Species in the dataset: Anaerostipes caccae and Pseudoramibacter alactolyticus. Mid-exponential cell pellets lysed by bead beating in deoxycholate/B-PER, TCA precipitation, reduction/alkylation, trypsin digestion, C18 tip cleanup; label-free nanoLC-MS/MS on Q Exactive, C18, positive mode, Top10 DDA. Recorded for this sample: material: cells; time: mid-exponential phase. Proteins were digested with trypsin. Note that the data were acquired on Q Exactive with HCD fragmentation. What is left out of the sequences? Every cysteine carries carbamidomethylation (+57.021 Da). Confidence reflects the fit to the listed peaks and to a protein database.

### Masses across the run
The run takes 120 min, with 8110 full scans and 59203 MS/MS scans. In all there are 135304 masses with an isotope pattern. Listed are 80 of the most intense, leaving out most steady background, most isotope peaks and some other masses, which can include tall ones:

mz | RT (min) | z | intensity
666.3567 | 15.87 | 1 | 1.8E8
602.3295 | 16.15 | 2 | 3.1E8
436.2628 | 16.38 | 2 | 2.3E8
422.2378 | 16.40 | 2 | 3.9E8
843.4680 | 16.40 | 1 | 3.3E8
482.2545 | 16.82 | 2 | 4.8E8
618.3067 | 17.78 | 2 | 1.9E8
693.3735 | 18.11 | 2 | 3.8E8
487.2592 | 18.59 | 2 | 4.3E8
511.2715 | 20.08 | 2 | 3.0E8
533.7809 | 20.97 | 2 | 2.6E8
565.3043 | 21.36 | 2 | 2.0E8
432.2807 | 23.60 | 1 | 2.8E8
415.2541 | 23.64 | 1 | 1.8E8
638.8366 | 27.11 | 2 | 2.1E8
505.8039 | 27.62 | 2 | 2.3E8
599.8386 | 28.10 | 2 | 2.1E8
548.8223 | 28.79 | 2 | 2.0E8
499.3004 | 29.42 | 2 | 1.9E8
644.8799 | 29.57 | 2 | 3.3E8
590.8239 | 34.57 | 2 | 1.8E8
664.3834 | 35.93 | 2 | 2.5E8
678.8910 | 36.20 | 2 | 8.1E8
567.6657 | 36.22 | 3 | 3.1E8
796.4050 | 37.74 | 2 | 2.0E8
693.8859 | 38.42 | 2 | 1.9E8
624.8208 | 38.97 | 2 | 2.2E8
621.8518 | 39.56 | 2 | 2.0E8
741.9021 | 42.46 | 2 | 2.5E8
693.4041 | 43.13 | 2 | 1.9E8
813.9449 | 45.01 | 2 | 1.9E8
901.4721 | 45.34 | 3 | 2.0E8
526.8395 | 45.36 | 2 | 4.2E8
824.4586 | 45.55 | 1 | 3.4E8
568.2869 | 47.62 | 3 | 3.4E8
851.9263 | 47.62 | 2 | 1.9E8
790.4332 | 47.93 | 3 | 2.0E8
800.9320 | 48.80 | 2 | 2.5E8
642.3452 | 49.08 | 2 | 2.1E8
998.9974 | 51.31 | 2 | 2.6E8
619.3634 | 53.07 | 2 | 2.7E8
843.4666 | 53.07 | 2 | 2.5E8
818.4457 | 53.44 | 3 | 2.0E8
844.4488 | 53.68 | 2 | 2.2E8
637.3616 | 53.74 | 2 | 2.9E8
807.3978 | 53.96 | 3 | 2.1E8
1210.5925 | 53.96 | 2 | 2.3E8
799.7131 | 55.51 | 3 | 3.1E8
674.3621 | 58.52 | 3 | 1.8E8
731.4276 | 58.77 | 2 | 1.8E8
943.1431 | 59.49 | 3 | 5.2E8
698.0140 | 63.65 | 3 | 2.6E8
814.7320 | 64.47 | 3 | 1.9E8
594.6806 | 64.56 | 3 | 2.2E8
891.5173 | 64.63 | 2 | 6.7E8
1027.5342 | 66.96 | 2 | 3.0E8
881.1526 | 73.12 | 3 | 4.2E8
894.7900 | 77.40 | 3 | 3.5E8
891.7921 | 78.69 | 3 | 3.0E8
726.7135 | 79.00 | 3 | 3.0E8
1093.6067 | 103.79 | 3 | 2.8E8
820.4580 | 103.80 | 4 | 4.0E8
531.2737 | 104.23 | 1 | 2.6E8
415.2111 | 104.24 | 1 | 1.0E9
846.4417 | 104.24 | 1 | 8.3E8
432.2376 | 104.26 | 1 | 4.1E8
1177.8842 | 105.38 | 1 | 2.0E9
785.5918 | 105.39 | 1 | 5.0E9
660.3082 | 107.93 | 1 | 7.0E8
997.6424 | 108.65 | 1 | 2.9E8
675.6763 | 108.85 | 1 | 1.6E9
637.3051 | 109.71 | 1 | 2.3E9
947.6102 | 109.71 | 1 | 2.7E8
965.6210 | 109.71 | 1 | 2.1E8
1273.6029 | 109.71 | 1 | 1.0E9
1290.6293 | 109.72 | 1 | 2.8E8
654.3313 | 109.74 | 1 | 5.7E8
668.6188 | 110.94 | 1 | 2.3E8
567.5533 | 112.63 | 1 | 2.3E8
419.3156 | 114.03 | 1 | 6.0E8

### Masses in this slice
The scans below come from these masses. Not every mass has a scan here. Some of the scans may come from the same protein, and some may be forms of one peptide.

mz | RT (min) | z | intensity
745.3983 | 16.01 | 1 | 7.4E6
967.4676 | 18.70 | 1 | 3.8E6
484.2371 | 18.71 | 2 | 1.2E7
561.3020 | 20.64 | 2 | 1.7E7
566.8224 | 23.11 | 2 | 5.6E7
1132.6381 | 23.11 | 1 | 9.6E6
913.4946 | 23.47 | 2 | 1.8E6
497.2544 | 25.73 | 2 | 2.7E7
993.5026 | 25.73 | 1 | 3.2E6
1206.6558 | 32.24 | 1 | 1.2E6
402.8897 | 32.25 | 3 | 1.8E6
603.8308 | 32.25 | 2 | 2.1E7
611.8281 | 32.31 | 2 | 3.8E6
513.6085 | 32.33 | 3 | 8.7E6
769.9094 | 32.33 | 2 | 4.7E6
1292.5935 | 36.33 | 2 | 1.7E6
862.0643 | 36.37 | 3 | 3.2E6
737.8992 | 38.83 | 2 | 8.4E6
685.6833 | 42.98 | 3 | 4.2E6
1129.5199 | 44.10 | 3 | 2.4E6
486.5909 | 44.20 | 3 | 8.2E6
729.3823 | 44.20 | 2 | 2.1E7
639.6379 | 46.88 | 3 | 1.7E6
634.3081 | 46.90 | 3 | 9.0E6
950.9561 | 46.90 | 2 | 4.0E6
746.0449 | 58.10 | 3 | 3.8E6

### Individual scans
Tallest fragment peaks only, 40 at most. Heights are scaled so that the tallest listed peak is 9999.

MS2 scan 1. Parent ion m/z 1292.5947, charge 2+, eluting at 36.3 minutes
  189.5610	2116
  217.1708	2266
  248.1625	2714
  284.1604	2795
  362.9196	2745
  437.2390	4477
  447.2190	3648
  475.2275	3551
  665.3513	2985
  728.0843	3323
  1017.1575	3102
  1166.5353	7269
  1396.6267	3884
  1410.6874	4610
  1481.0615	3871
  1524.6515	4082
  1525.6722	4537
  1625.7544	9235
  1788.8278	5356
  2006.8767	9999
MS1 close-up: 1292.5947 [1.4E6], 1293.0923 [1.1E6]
Peptide matches:
1) ITSYISMYTGATEVCTDKEADTK (probable)
Source protein: Putative iron-sulfur cluster-binding protein (HMP0721_2473, E6MKD7)
Peaks accounted for: y2 248.1625 | b3-H2O 284.1604 | b4-H2O 447.2190 | b6 665.3513 | y10 1166.5353 | y12 1396.6267 | y15 1625.7544 | y16 1788.8278 | y18 2006.8767

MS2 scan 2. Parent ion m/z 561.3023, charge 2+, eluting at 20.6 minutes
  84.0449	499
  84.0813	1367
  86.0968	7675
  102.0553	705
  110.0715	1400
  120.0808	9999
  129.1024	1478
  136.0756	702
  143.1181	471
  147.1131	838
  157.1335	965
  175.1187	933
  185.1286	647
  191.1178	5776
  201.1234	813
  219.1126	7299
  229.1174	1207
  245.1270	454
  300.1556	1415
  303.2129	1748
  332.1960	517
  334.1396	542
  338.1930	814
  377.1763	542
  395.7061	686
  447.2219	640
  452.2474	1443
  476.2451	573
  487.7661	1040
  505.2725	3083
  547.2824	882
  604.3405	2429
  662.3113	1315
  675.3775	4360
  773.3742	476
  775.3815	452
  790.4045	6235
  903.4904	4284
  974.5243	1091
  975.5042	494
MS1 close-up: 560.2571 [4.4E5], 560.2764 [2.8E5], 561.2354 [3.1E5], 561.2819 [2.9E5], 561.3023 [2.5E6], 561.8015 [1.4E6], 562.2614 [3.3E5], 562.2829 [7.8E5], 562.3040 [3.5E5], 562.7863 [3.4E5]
Peptide matches:
1) FALDAVSDRK (confident)
Source protein: Putative iron-sulfur cluster-binding protein (HMP0721_2473, E6MKD7)
Peaks accounted for: Imm-K-NH3 84.0813 | Imm-L/I 86.0968 | Imm-F 120.0808 | y1-H2O 129.1024 | y1 147.1131 | internal AL-CO 157.1335 | internal AL 185.1286 | a2 191.1178 | internal LD-CO 201.1234 | b2 219.1126 | internal LD 229.1174 | internal ALD 300.1556 | y2 303.2129 | b3 332.1960 | y6^2 338.1930 | y7^2 395.7061 | b4 447.2219 | y8^2 452.2474 | y9^2 487.7661 | y4 505.2725 | y5 604.3405 | y6 675.3775 | y7-NH3 773.3742 | y7 790.4045 | y8 903.4904 | y9 974.5243

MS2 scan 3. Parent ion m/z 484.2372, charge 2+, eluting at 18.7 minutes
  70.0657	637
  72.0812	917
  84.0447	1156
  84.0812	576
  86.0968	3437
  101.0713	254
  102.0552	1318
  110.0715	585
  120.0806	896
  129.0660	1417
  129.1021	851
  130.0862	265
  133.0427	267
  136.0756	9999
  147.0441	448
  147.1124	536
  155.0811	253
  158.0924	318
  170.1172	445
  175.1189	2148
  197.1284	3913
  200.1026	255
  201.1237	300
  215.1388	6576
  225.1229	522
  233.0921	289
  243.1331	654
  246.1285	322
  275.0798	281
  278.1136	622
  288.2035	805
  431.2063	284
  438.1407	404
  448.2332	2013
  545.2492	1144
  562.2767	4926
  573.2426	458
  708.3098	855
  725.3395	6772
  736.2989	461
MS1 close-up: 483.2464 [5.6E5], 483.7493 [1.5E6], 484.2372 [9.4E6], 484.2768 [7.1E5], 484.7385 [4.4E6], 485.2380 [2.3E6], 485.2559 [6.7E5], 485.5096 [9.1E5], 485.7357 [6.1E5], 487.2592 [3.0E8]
Peptide matches:
1) EIYNCIR (probable)
Source protein: Putative iron-sulfur cluster-binding protein (HMP0721_2473, E6MKD7)
Peaks accounted for: Imm-E-H2O 84.0447 | Imm-L/I 86.0968 | a1 102.0552 | Imm-C(cam) 133.0427 | Imm-Y 136.0756 | y1-NH3 158.0924 | y1 175.1189 | a2 215.1388 | b2-H2O 225.1229 | b2 243.1331 | internal NC 275.0798 | internal YN 278.1136 | y2 288.2035 | y3-NH3 431.2063 | internal YNC 438.1407 | y3 448.2332 | y4-NH3 545.2492 | y4 562.2767 | y5-NH3 708.3098 | y5 725.3395

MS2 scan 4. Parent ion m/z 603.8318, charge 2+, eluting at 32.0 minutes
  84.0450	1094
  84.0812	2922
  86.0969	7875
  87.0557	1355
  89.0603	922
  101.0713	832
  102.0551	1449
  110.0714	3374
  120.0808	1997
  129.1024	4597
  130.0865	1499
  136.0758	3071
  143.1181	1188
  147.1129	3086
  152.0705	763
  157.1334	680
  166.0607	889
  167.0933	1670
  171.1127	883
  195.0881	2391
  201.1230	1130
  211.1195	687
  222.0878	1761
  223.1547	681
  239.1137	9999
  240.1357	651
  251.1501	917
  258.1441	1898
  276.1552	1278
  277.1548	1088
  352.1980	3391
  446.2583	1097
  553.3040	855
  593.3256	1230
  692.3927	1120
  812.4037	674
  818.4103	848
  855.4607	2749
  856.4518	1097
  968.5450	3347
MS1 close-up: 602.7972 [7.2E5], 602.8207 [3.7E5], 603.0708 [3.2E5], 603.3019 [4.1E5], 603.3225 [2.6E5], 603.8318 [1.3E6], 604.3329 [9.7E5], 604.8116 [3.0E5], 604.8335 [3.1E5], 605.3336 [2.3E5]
Peptide matches:
1) THLYVFGIEK (confident)
Source protein: Putative iron-sulfur cluster-binding protein (HMP0721_2473, E6MKD7)
Peaks accounted for: Imm-E-H2O 84.0450 | Imm-K-NH3 84.0812 | Imm-L/I 86.0969 | Imm-E 102.0551 | Imm-H 110.0714 | Imm-F 120.0808 | y1-H2O 129.1024 | y1-NH3 130.0865 | Imm-Y 136.0758 | internal GI-CO 143.1181 | y1 147.1129 | internal GI 171.1127 | a2 211.1195 | internal HL-CO 223.1547 | b2 239.1137 | internal HL 251.1501 | y2-H2O 258.1441 | y2 276.1552 | internal LY 277.1548 | b3 352.1980 | y4 446.2583 | y9^2 553.3040 | y5 593.3256 | y6 692.3927 | b7 818.4103 | y7 855.4607 | y8 968.5450

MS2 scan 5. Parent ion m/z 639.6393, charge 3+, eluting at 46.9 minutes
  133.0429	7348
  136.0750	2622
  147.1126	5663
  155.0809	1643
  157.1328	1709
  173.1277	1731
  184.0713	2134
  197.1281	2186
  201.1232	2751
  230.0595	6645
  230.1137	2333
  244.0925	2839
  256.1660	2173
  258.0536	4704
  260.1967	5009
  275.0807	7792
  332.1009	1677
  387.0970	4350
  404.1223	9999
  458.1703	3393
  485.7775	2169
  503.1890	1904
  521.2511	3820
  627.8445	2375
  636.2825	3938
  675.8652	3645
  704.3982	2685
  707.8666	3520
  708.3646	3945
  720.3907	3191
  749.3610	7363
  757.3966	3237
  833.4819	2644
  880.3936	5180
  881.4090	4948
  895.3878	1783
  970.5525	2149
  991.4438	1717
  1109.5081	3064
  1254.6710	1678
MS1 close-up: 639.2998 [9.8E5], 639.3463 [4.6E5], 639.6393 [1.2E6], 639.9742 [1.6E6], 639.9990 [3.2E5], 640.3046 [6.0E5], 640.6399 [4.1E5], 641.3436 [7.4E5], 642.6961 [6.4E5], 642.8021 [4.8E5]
Peptide matches:
1) CNEVCGGGLHIAEM[+15.9949]ILK (confident)
Source protein: Putative iron-sulfur cluster-binding protein (HMP0721_2473, E6MKD7)
Peaks accounted for: a1 133.0429 | y1 147.1126 | internal NE 244.0925 | b2-NH3 258.0536 | y2 260.1967 | b2 275.0807 | internal CGGG 332.1009 | b3-NH3 387.0970 | b3 404.1223 | y8^2 485.7775 | b4 503.1890 | y12^2 627.8445 | y13-CH4SO^2 675.8652 | y13^2 707.8666 | y13^2 13C 708.3646 | y6 720.3907 | y14^2 757.3966 | y7 833.4819 | y8 970.5525 | y12 1254.6710

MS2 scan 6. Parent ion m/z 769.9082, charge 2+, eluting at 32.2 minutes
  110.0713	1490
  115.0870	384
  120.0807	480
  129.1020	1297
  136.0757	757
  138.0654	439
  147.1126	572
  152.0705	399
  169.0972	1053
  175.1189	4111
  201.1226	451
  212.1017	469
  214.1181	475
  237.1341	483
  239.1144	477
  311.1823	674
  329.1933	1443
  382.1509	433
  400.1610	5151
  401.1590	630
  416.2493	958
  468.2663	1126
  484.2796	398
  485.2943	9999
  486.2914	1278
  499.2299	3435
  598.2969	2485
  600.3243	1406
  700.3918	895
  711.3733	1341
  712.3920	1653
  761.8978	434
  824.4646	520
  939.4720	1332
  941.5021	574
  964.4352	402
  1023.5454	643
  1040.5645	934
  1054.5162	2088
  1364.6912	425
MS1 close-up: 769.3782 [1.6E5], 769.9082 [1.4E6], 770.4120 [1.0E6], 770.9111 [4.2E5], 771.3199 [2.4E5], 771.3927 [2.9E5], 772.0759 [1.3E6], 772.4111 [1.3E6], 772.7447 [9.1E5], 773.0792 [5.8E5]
Peptide matches:
1) DFHVVILDDPGRR (confident)
Source protein: Putative iron-sulfur cluster-binding protein (HMP0721_2473, E6MKD7)
Peaks accounted for: Imm-H 110.0713 | Imm-F 120.0807 | y1 175.1189 | internal HV 237.1341 | internal PGR 311.1823 | b3-H2O 382.1509 | b3 400.1610 | y4-NH3 468.2663 | y4 485.2943 | b4 499.2299 | b5 598.2969 | y5 600.3243 | b6 711.3733 | y12^2 712.3920 | b7 824.4646 | y8 941.5021 | y9-NH3 1023.5454 | b9 1054.5162 | b12 1364.6912

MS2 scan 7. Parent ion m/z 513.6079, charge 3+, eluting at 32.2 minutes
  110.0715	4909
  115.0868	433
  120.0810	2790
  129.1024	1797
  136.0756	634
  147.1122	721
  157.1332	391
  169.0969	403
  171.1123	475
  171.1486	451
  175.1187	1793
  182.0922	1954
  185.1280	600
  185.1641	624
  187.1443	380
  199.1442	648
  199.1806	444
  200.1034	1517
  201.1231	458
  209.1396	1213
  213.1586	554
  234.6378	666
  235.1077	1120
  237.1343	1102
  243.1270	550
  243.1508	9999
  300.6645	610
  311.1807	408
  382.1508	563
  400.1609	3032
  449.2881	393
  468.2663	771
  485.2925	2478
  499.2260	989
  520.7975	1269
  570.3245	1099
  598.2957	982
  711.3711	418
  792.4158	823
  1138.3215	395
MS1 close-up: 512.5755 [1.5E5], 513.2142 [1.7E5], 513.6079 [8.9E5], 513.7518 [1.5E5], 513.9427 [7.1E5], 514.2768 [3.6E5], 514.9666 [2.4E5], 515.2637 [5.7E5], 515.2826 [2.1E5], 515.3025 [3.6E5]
Same neutral mass as scan 6, at another charge and at about the same time. Shared peaks include scan 6's b3, b4, b5, b6, y1 and y4.
Peptide matches:
1) DFHVVILDDPGRR (confident)
Source protein: Putative iron-sulfur cluster-binding protein (HMP0721_2473, E6MKD7)
Peaks accounted for: Imm-H 110.0715 | Imm-F 120.0810 | internal VV-CO 171.1486 | y1 175.1187 | internal VI-CO 185.1641 | internal VV 199.1442 | internal HV-CO 209.1396 | internal VI 213.1586 | y4-NH3^2 234.6378 | a2 235.1077 | internal HV 237.1343 | y4^2 243.1508 | y5^2 300.6645 | internal PGR 311.1807 | b3-H2O 382.1508 | b3 400.1609 | internal HVVI 449.2881 | y4-NH3 468.2663 | y4 485.2925 | b4 499.2260 | y9^2 520.7975 | y10^2 570.3245 | b5 598.2957 | b6 711.3711

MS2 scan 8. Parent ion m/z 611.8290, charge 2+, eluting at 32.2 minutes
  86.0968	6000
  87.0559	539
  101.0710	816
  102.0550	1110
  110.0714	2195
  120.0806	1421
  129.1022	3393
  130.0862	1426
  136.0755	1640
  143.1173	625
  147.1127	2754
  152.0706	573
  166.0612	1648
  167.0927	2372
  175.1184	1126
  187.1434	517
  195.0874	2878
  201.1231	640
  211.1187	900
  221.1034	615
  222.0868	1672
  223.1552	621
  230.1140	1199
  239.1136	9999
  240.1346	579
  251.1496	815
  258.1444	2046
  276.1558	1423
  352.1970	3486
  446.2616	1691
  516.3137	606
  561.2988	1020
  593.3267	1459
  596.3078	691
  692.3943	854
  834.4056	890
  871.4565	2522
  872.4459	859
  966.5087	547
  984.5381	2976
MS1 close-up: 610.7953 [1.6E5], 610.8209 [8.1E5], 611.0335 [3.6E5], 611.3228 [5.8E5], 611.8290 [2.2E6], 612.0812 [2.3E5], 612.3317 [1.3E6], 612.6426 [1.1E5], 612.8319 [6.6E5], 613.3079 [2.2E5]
Peptide matches: none found

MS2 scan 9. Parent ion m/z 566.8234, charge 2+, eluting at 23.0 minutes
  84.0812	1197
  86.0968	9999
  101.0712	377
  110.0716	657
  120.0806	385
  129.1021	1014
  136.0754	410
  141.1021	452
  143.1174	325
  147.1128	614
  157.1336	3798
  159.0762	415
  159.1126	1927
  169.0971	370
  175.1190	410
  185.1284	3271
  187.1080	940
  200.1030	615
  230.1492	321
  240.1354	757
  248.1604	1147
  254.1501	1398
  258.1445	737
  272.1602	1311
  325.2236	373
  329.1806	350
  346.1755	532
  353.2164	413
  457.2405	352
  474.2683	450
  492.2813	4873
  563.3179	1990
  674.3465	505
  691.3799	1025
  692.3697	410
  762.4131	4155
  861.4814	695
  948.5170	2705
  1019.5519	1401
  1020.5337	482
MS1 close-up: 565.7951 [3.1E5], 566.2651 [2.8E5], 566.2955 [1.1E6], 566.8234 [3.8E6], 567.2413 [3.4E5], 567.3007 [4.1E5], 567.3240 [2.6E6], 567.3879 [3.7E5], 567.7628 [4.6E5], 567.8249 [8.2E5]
Peptide matches:
1) IASVAQAPFTK (confident)
Source protein: Putative iron-sulfur cluster-binding protein (HMP0721_2473, E6MKD7)
Peaks accounted for: Imm-K-NH3 84.0812 | Imm-L/I 86.0968 | Imm-Q 101.0712 | Imm-F 120.0806 | y1-H2O 129.1021 | internal AP-CO 141.1021 | y1 147.1128 | a2 157.1336 | internal AS 159.0762 | internal SV-CO 159.1126 | internal AP 169.0971 | b2 185.1284 | internal SV 187.1080 | internal AQ 200.1030 | y2-H2O 230.1492 | internal ASV-H2O 240.1354 | y2 248.1604 | b3-H2O 254.1501 | internal ASV 258.1445 | b3 272.1602 | internal ASVA 329.1806 | internal PFT 346.1755 | b4-H2O 353.2164 | y4-H2O 474.2683 | y4 492.2813 | y5 563.3179 | y6-NH3 674.3465 | y6 691.3799 | y7 762.4131 | y8 861.4814 | y9 948.5170 | y10 1019.5519

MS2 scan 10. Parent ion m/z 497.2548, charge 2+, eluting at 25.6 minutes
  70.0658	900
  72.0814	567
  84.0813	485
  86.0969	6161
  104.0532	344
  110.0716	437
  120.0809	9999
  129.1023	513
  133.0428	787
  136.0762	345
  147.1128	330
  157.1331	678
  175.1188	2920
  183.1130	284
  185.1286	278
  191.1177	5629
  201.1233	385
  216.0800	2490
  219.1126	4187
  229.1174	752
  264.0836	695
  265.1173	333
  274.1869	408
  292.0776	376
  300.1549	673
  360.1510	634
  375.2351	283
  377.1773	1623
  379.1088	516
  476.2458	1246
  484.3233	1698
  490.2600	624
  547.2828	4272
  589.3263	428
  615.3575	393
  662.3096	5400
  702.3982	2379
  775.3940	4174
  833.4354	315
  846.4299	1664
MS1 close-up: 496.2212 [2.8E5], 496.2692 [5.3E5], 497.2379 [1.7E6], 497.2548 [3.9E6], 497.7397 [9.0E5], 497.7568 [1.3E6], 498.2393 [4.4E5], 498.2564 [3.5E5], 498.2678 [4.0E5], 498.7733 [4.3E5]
Against scan 2, this peptide measures about 128.09 Da lighter. The peaks in common include that scan's b2. Shifted by that mass: that scan's y2 to 175.1188 (y1 here), y4 to 377.1773 (y3 here), y5 to 476.2458 (y4 here), y6 to 547.2828 (y5 here), y7 to 662.3096 (y6 here).
Peptide matches:
1) FALDAVSDR (confident)
Source protein: Putative iron-sulfur cluster-binding protein (HMP0721_2473, E6MKD7)
Peaks accounted for: Imm-V 72.0814 | Imm-L/I 86.0969 | Imm-F 120.0809 | internal AL-CO 157.1331 | y1 175.1188 | internal AL 185.1286 | a2 191.1177 | internal LD-CO 201.1233 | b2 219.1126 | internal LD 229.1174 | internal ALD 300.1549 | y3-NH3 360.1510 | y3 377.1773 | y4 476.2458 | y5 547.2828 | y6 662.3096 | y7 775.3940 | y8 846.4299

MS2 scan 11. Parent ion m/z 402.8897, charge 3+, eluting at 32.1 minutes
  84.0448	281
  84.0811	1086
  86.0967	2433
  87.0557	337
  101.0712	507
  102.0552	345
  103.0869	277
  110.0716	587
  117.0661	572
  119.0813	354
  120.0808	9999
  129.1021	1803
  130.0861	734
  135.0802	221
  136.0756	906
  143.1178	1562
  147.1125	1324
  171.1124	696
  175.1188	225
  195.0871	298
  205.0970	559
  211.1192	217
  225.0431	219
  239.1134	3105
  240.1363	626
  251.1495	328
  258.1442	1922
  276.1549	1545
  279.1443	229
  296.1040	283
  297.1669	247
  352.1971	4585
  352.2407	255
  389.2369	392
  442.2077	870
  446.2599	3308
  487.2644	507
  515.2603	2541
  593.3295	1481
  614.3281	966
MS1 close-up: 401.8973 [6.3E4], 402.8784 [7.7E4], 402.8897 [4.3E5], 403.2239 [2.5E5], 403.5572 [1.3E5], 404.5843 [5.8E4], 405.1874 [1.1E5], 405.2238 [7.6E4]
Same neutral mass as scan 4, in a different charge state and at about the same time. The peaks in common include scan 4's b2, b3, y1, y2, y4 and y5.
Peptide matches:
1) THLYVFGIEK (confident)
Source protein: Putative iron-sulfur cluster-binding protein (HMP0721_2473, E6MKD7)
Peaks accounted for: Imm-E-H2O 84.0448 | Imm-K-NH3 84.0811 | Imm-L/I 86.0967 | Imm-E 102.0552 | Imm-H 110.0716 | Imm-F 120.0808 | y1-H2O 129.1021 | y1-NH3 130.0861 | Imm-Y 136.0756 | internal GI-CO 143.1178 | y1 147.1125 | internal GI 171.1124 | internal FG 205.0970 | a2 211.1192 | b2 239.1134 | internal HL 251.1495 | y2-H2O 258.1442 | y2 276.1549 | y5^2 297.1669 | b3 352.1971 | y3 389.2369 | y4 446.2599 | a4 487.2644 | b4 515.2603 | y5 593.3295 | b5 614.3281

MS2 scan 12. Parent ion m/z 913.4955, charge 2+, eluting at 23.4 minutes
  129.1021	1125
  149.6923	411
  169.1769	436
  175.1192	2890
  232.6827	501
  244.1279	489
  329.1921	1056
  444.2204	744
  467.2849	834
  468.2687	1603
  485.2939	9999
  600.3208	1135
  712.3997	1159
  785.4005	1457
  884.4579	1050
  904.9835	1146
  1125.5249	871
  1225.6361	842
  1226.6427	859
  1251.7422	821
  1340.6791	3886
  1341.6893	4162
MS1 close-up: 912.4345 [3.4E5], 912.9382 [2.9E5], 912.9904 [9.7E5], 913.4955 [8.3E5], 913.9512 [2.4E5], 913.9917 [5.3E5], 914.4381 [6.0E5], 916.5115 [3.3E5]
Peptide matches:
1) ASKDFHVVILDDPGRR as its M+1 isotope (probable)
Source protein: Putative iron-sulfur cluster-binding protein (HMP0721_2473, E6MKD7)
Peaks accounted for: y1 175.1192 | internal KD 244.1279 | y4-H2O 467.2849 | y4-NH3 468.2687 | y4 485.2939 | y5 600.3208 | y12^2 712.3997 | b7 785.4005 | b8 884.4579 | b11 1225.6361 | b11 13C 1226.6427 | b12 1340.6791 | b12 13C 1341.6893

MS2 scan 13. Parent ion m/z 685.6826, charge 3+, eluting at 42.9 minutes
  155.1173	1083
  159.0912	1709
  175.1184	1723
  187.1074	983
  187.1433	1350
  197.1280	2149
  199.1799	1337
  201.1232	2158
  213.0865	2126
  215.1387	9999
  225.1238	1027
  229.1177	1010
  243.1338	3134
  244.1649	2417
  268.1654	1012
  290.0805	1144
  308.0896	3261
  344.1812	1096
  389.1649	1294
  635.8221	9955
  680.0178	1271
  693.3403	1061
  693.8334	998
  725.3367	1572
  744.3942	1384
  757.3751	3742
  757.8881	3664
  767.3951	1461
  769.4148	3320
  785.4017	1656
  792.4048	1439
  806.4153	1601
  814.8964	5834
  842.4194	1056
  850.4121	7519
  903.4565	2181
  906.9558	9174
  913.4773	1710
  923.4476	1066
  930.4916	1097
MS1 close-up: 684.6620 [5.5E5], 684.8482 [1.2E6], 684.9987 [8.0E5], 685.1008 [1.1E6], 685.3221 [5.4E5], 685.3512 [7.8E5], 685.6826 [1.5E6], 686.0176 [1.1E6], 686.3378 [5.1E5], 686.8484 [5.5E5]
Compared with scan 3, the neutral mass is about 1087.57 Da heavier. Shared peaks include that scan's b2, y1 and y5.
Peptide matches:
1) EILADKDFREIYNCIR (confident)
Source protein: Putative iron-sulfur cluster-binding protein (HMP0721_2473, E6MKD7)
Peaks accounted for: y1 175.1184 | a2 215.1387 | b2-H2O 225.1238 | b2 243.1338 | y9^2 635.8221 | y10^2 693.3403 | y5 725.3367 | y11^2 757.3751 | b7-H2O 767.3951 | b7 785.4017 | y12^2 814.8964 | y13^2 850.4121 | y14^2 906.9558

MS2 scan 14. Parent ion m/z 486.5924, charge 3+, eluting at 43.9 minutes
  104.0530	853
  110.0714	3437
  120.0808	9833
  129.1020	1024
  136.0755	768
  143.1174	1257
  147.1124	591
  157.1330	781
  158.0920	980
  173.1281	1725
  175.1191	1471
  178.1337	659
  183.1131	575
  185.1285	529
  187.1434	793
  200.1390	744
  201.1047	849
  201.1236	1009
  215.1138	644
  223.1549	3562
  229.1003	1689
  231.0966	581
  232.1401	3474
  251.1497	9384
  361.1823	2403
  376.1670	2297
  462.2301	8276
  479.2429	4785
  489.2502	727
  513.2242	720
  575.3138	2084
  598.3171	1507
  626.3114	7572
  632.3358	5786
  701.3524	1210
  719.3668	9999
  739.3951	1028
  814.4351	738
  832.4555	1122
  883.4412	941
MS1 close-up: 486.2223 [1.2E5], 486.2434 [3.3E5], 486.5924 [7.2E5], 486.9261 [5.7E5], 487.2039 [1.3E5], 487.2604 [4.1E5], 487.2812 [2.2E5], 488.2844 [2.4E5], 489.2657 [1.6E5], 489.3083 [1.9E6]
Peptide matches:
1) HLPMFLSGLTEGR (confident)
Source protein: Putative iron-sulfur cluster-binding protein (HMP0721_2473, E6MKD7)
Peaks accounted for: Imm-M 104.0530 | Imm-H 110.0714 | Imm-F 120.0808 | y1-NH3 158.0920 | internal LS-CO 173.1281 | y1 175.1191 | internal LS-H2O 183.1131 | internal PM-CO 201.1047 | internal LS 201.1236 | y2-NH3 215.1138 | a2 223.1549 | internal PM 229.1003 | internal TE 231.0966 | y2 232.1401 | b2 251.1497 | y3 361.1823 | internal PMF 376.1670 | y4 462.2301 | b4 479.2429 | internal LPMF 489.2502 | y5 575.3138 | a5 598.3171 | b5 626.3114 | y6 632.3358 | y7-H2O 701.3524 | y7 719.3668 | b6 739.3951 | y8-H2O 814.4351 | y8 832.4555 | b8 883.4412

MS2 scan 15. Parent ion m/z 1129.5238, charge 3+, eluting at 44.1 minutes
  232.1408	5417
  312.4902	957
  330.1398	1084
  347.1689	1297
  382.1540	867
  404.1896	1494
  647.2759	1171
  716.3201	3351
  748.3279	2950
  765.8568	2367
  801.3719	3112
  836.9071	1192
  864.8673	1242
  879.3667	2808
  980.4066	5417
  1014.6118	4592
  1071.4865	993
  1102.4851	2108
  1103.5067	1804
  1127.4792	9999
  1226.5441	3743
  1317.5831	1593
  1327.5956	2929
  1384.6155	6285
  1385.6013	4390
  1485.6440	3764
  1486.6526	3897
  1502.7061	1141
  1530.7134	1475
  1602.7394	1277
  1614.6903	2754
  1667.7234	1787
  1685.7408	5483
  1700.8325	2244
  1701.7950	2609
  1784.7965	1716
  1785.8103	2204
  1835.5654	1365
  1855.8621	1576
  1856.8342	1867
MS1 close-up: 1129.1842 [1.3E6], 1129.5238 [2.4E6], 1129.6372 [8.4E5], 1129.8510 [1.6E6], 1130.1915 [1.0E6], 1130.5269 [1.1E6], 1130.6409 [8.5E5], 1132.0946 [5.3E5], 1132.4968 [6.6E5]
Peptide matches:
1) DKFTHADMGVSGANVAVAETGTVFTMTNEGN[+0.9840]GR as its M+1 isotope (probable)
Source protein: Putative iron-sulfur cluster-binding protein (HMP0721_2473, E6MKD7)
Peaks accounted for: y2 232.1408 | y3-NH3 330.1398 | y3 347.1689 | y4 404.1896 | y6 647.2759 | b14^2 716.3201 | y7 748.3279 | b15^2 765.8568 | b16^2 801.3719 | y8 879.3667 | y9 980.4066 | b22-H2O^2 1071.4865 | b10 1102.4851 | y10 1127.4792 | y11 1226.5441 | b13 1317.5831 | y12 1327.5956 | y13 1384.6155 | y14 1485.6440 | y14 13C 1486.6526 | a15 1502.7061 | b15 1530.7134 | y15 1614.6903 | y16-H2O 1667.7234 | y16 1685.7408 | b17 1700.8325 | y17 1784.7965 | y17 13C 1785.8103 | y18 1855.8621

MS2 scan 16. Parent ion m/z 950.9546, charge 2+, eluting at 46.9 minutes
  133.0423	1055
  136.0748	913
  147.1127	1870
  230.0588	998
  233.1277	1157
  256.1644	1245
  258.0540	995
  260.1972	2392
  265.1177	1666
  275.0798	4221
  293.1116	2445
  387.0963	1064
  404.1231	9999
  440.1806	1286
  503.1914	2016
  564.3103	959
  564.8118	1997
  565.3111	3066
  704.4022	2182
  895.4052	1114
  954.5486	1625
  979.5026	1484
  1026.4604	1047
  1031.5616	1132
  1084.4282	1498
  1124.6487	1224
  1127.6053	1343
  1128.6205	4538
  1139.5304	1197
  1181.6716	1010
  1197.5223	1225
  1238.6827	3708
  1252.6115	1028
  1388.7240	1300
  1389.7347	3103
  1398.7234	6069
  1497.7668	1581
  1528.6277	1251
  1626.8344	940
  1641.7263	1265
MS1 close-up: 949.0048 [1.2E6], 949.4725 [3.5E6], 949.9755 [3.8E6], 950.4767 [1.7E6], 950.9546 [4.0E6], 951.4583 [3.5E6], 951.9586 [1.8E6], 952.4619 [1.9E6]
Compared with scan 5, the neutral mass is about 16.00 Da lighter. The peaks in common include scan 5's b2, b3, b4, y1 and y2. Shifted by that mass: that scan's y6 to 704.4022, y8 to 954.5486, y12 to 1238.6827.
Peptide matches:
1) CNEVCGGGLHIAEMILK (confident)
Source protein: Putative iron-sulfur cluster-binding protein (HMP0721_2473, E6MKD7)
Peaks accounted for: a1 133.0423 | y1 147.1127 | b2-NH3 258.0540 | y2 260.1972 | b2 275.0798 | b3-NH3 387.0963 | b3 404.1231 | b4 503.1914 | y6 704.4022 | y8 954.5486 | b10 1084.4282 | y10 1124.6487 | y11 1181.6716 | b11 1197.5223 | y12 1238.6827 | y13 1398.7234 | b14 1528.6277 | y15 1626.8344 | b15 1641.7263

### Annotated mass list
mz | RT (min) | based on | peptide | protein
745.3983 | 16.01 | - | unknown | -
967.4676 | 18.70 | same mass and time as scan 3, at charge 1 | EIYNCIR | Putative iron-sulfur cluster-binding protein (E6MKD7)
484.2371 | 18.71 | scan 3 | EIYNCIR | Putative iron-sulfur cluster-binding protein (E6MKD7)
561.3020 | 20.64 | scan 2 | FALDAVSDRK | Putative iron-sulfur cluster-binding protein (E6MKD7)
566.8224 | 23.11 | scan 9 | IASVAQAPFTK | Putative iron-sulfur cluster-binding protein (E6MKD7)
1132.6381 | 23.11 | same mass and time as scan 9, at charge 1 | IASVAQAPFTK | Putative iron-sulfur cluster-binding protein (E6MKD7)
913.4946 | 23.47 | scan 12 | ASKDFHVVILDDPGRR as its M+1 isotope | Putative iron-sulfur cluster-binding protein (E6MKD7)
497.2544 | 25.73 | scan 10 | FALDAVSDR | Putative iron-sulfur cluster-binding protein (E6MKD7)
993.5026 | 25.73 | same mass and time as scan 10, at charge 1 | FALDAVSDR | Putative iron-sulfur cluster-binding protein (E6MKD7)
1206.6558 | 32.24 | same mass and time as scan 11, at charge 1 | THLYVFGIEK | Putative iron-sulfur cluster-binding protein (E6MKD7)
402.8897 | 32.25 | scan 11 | THLYVFGIEK | Putative iron-sulfur cluster-binding protein (E6MKD7)
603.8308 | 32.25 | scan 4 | THLYVFGIEK | Putative iron-sulfur cluster-binding protein (E6MKD7)
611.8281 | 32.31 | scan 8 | unknown | -
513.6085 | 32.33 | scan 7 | DFHVVILDDPGRR | Putative iron-sulfur cluster-binding protein (E6MKD7)
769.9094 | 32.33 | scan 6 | DFHVVILDDPGRR | Putative iron-sulfur cluster-binding protein (E6MKD7)
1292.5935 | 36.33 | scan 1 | ITSYISMYTGATEVCTDKEADTK | Putative iron-sulfur cluster-binding protein (E6MKD7)
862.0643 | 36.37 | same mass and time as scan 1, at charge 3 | ITSYISMYTGATEVCTDKEADTK | Putative iron-sulfur cluster-binding protein (E6MKD7)
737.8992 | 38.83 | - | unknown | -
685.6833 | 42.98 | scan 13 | EILADKDFREIYNCIR | Putative iron-sulfur cluster-binding protein (E6MKD7)
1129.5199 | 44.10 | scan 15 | DKFTHADMGVSGANVAVAETGTVFTMTNEGN[+0.9840]GR as its M+1 isotope | Putative iron-sulfur cluster-binding protein (E6MKD7)
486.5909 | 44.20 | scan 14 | HLPMFLSGLTEGR | Putative iron-sulfur cluster-binding protein (E6MKD7)
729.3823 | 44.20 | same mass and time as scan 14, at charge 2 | HLPMFLSGLTEGR | Putative iron-sulfur cluster-binding protein (E6MKD7)
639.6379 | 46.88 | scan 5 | CNEVCGGGLHIAEM[+15.9949]ILK | Putative iron-sulfur cluster-binding protein (E6MKD7)
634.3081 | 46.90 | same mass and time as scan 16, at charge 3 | CNEVCGGGLHIAEMILK | Putative iron-sulfur cluster-binding protein (E6MKD7)
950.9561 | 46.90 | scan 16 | CNEVCGGGLHIAEMILK | Putative iron-sulfur cluster-binding protein (E6MKD7)
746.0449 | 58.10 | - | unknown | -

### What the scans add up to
- Scans 1, 2, 3, 4, 5, 6, 7, 9, 10, 11, 12, 13, 14, 15 and 16: 12 peptides of Putative iron-sulfur cluster-binding protein (HMP0721_2473, E6MKD7). These scans cover residues 195-227, 235-244, 268-322, 377-393, 409-418, 426-436 and 443-455 of its 724 residues.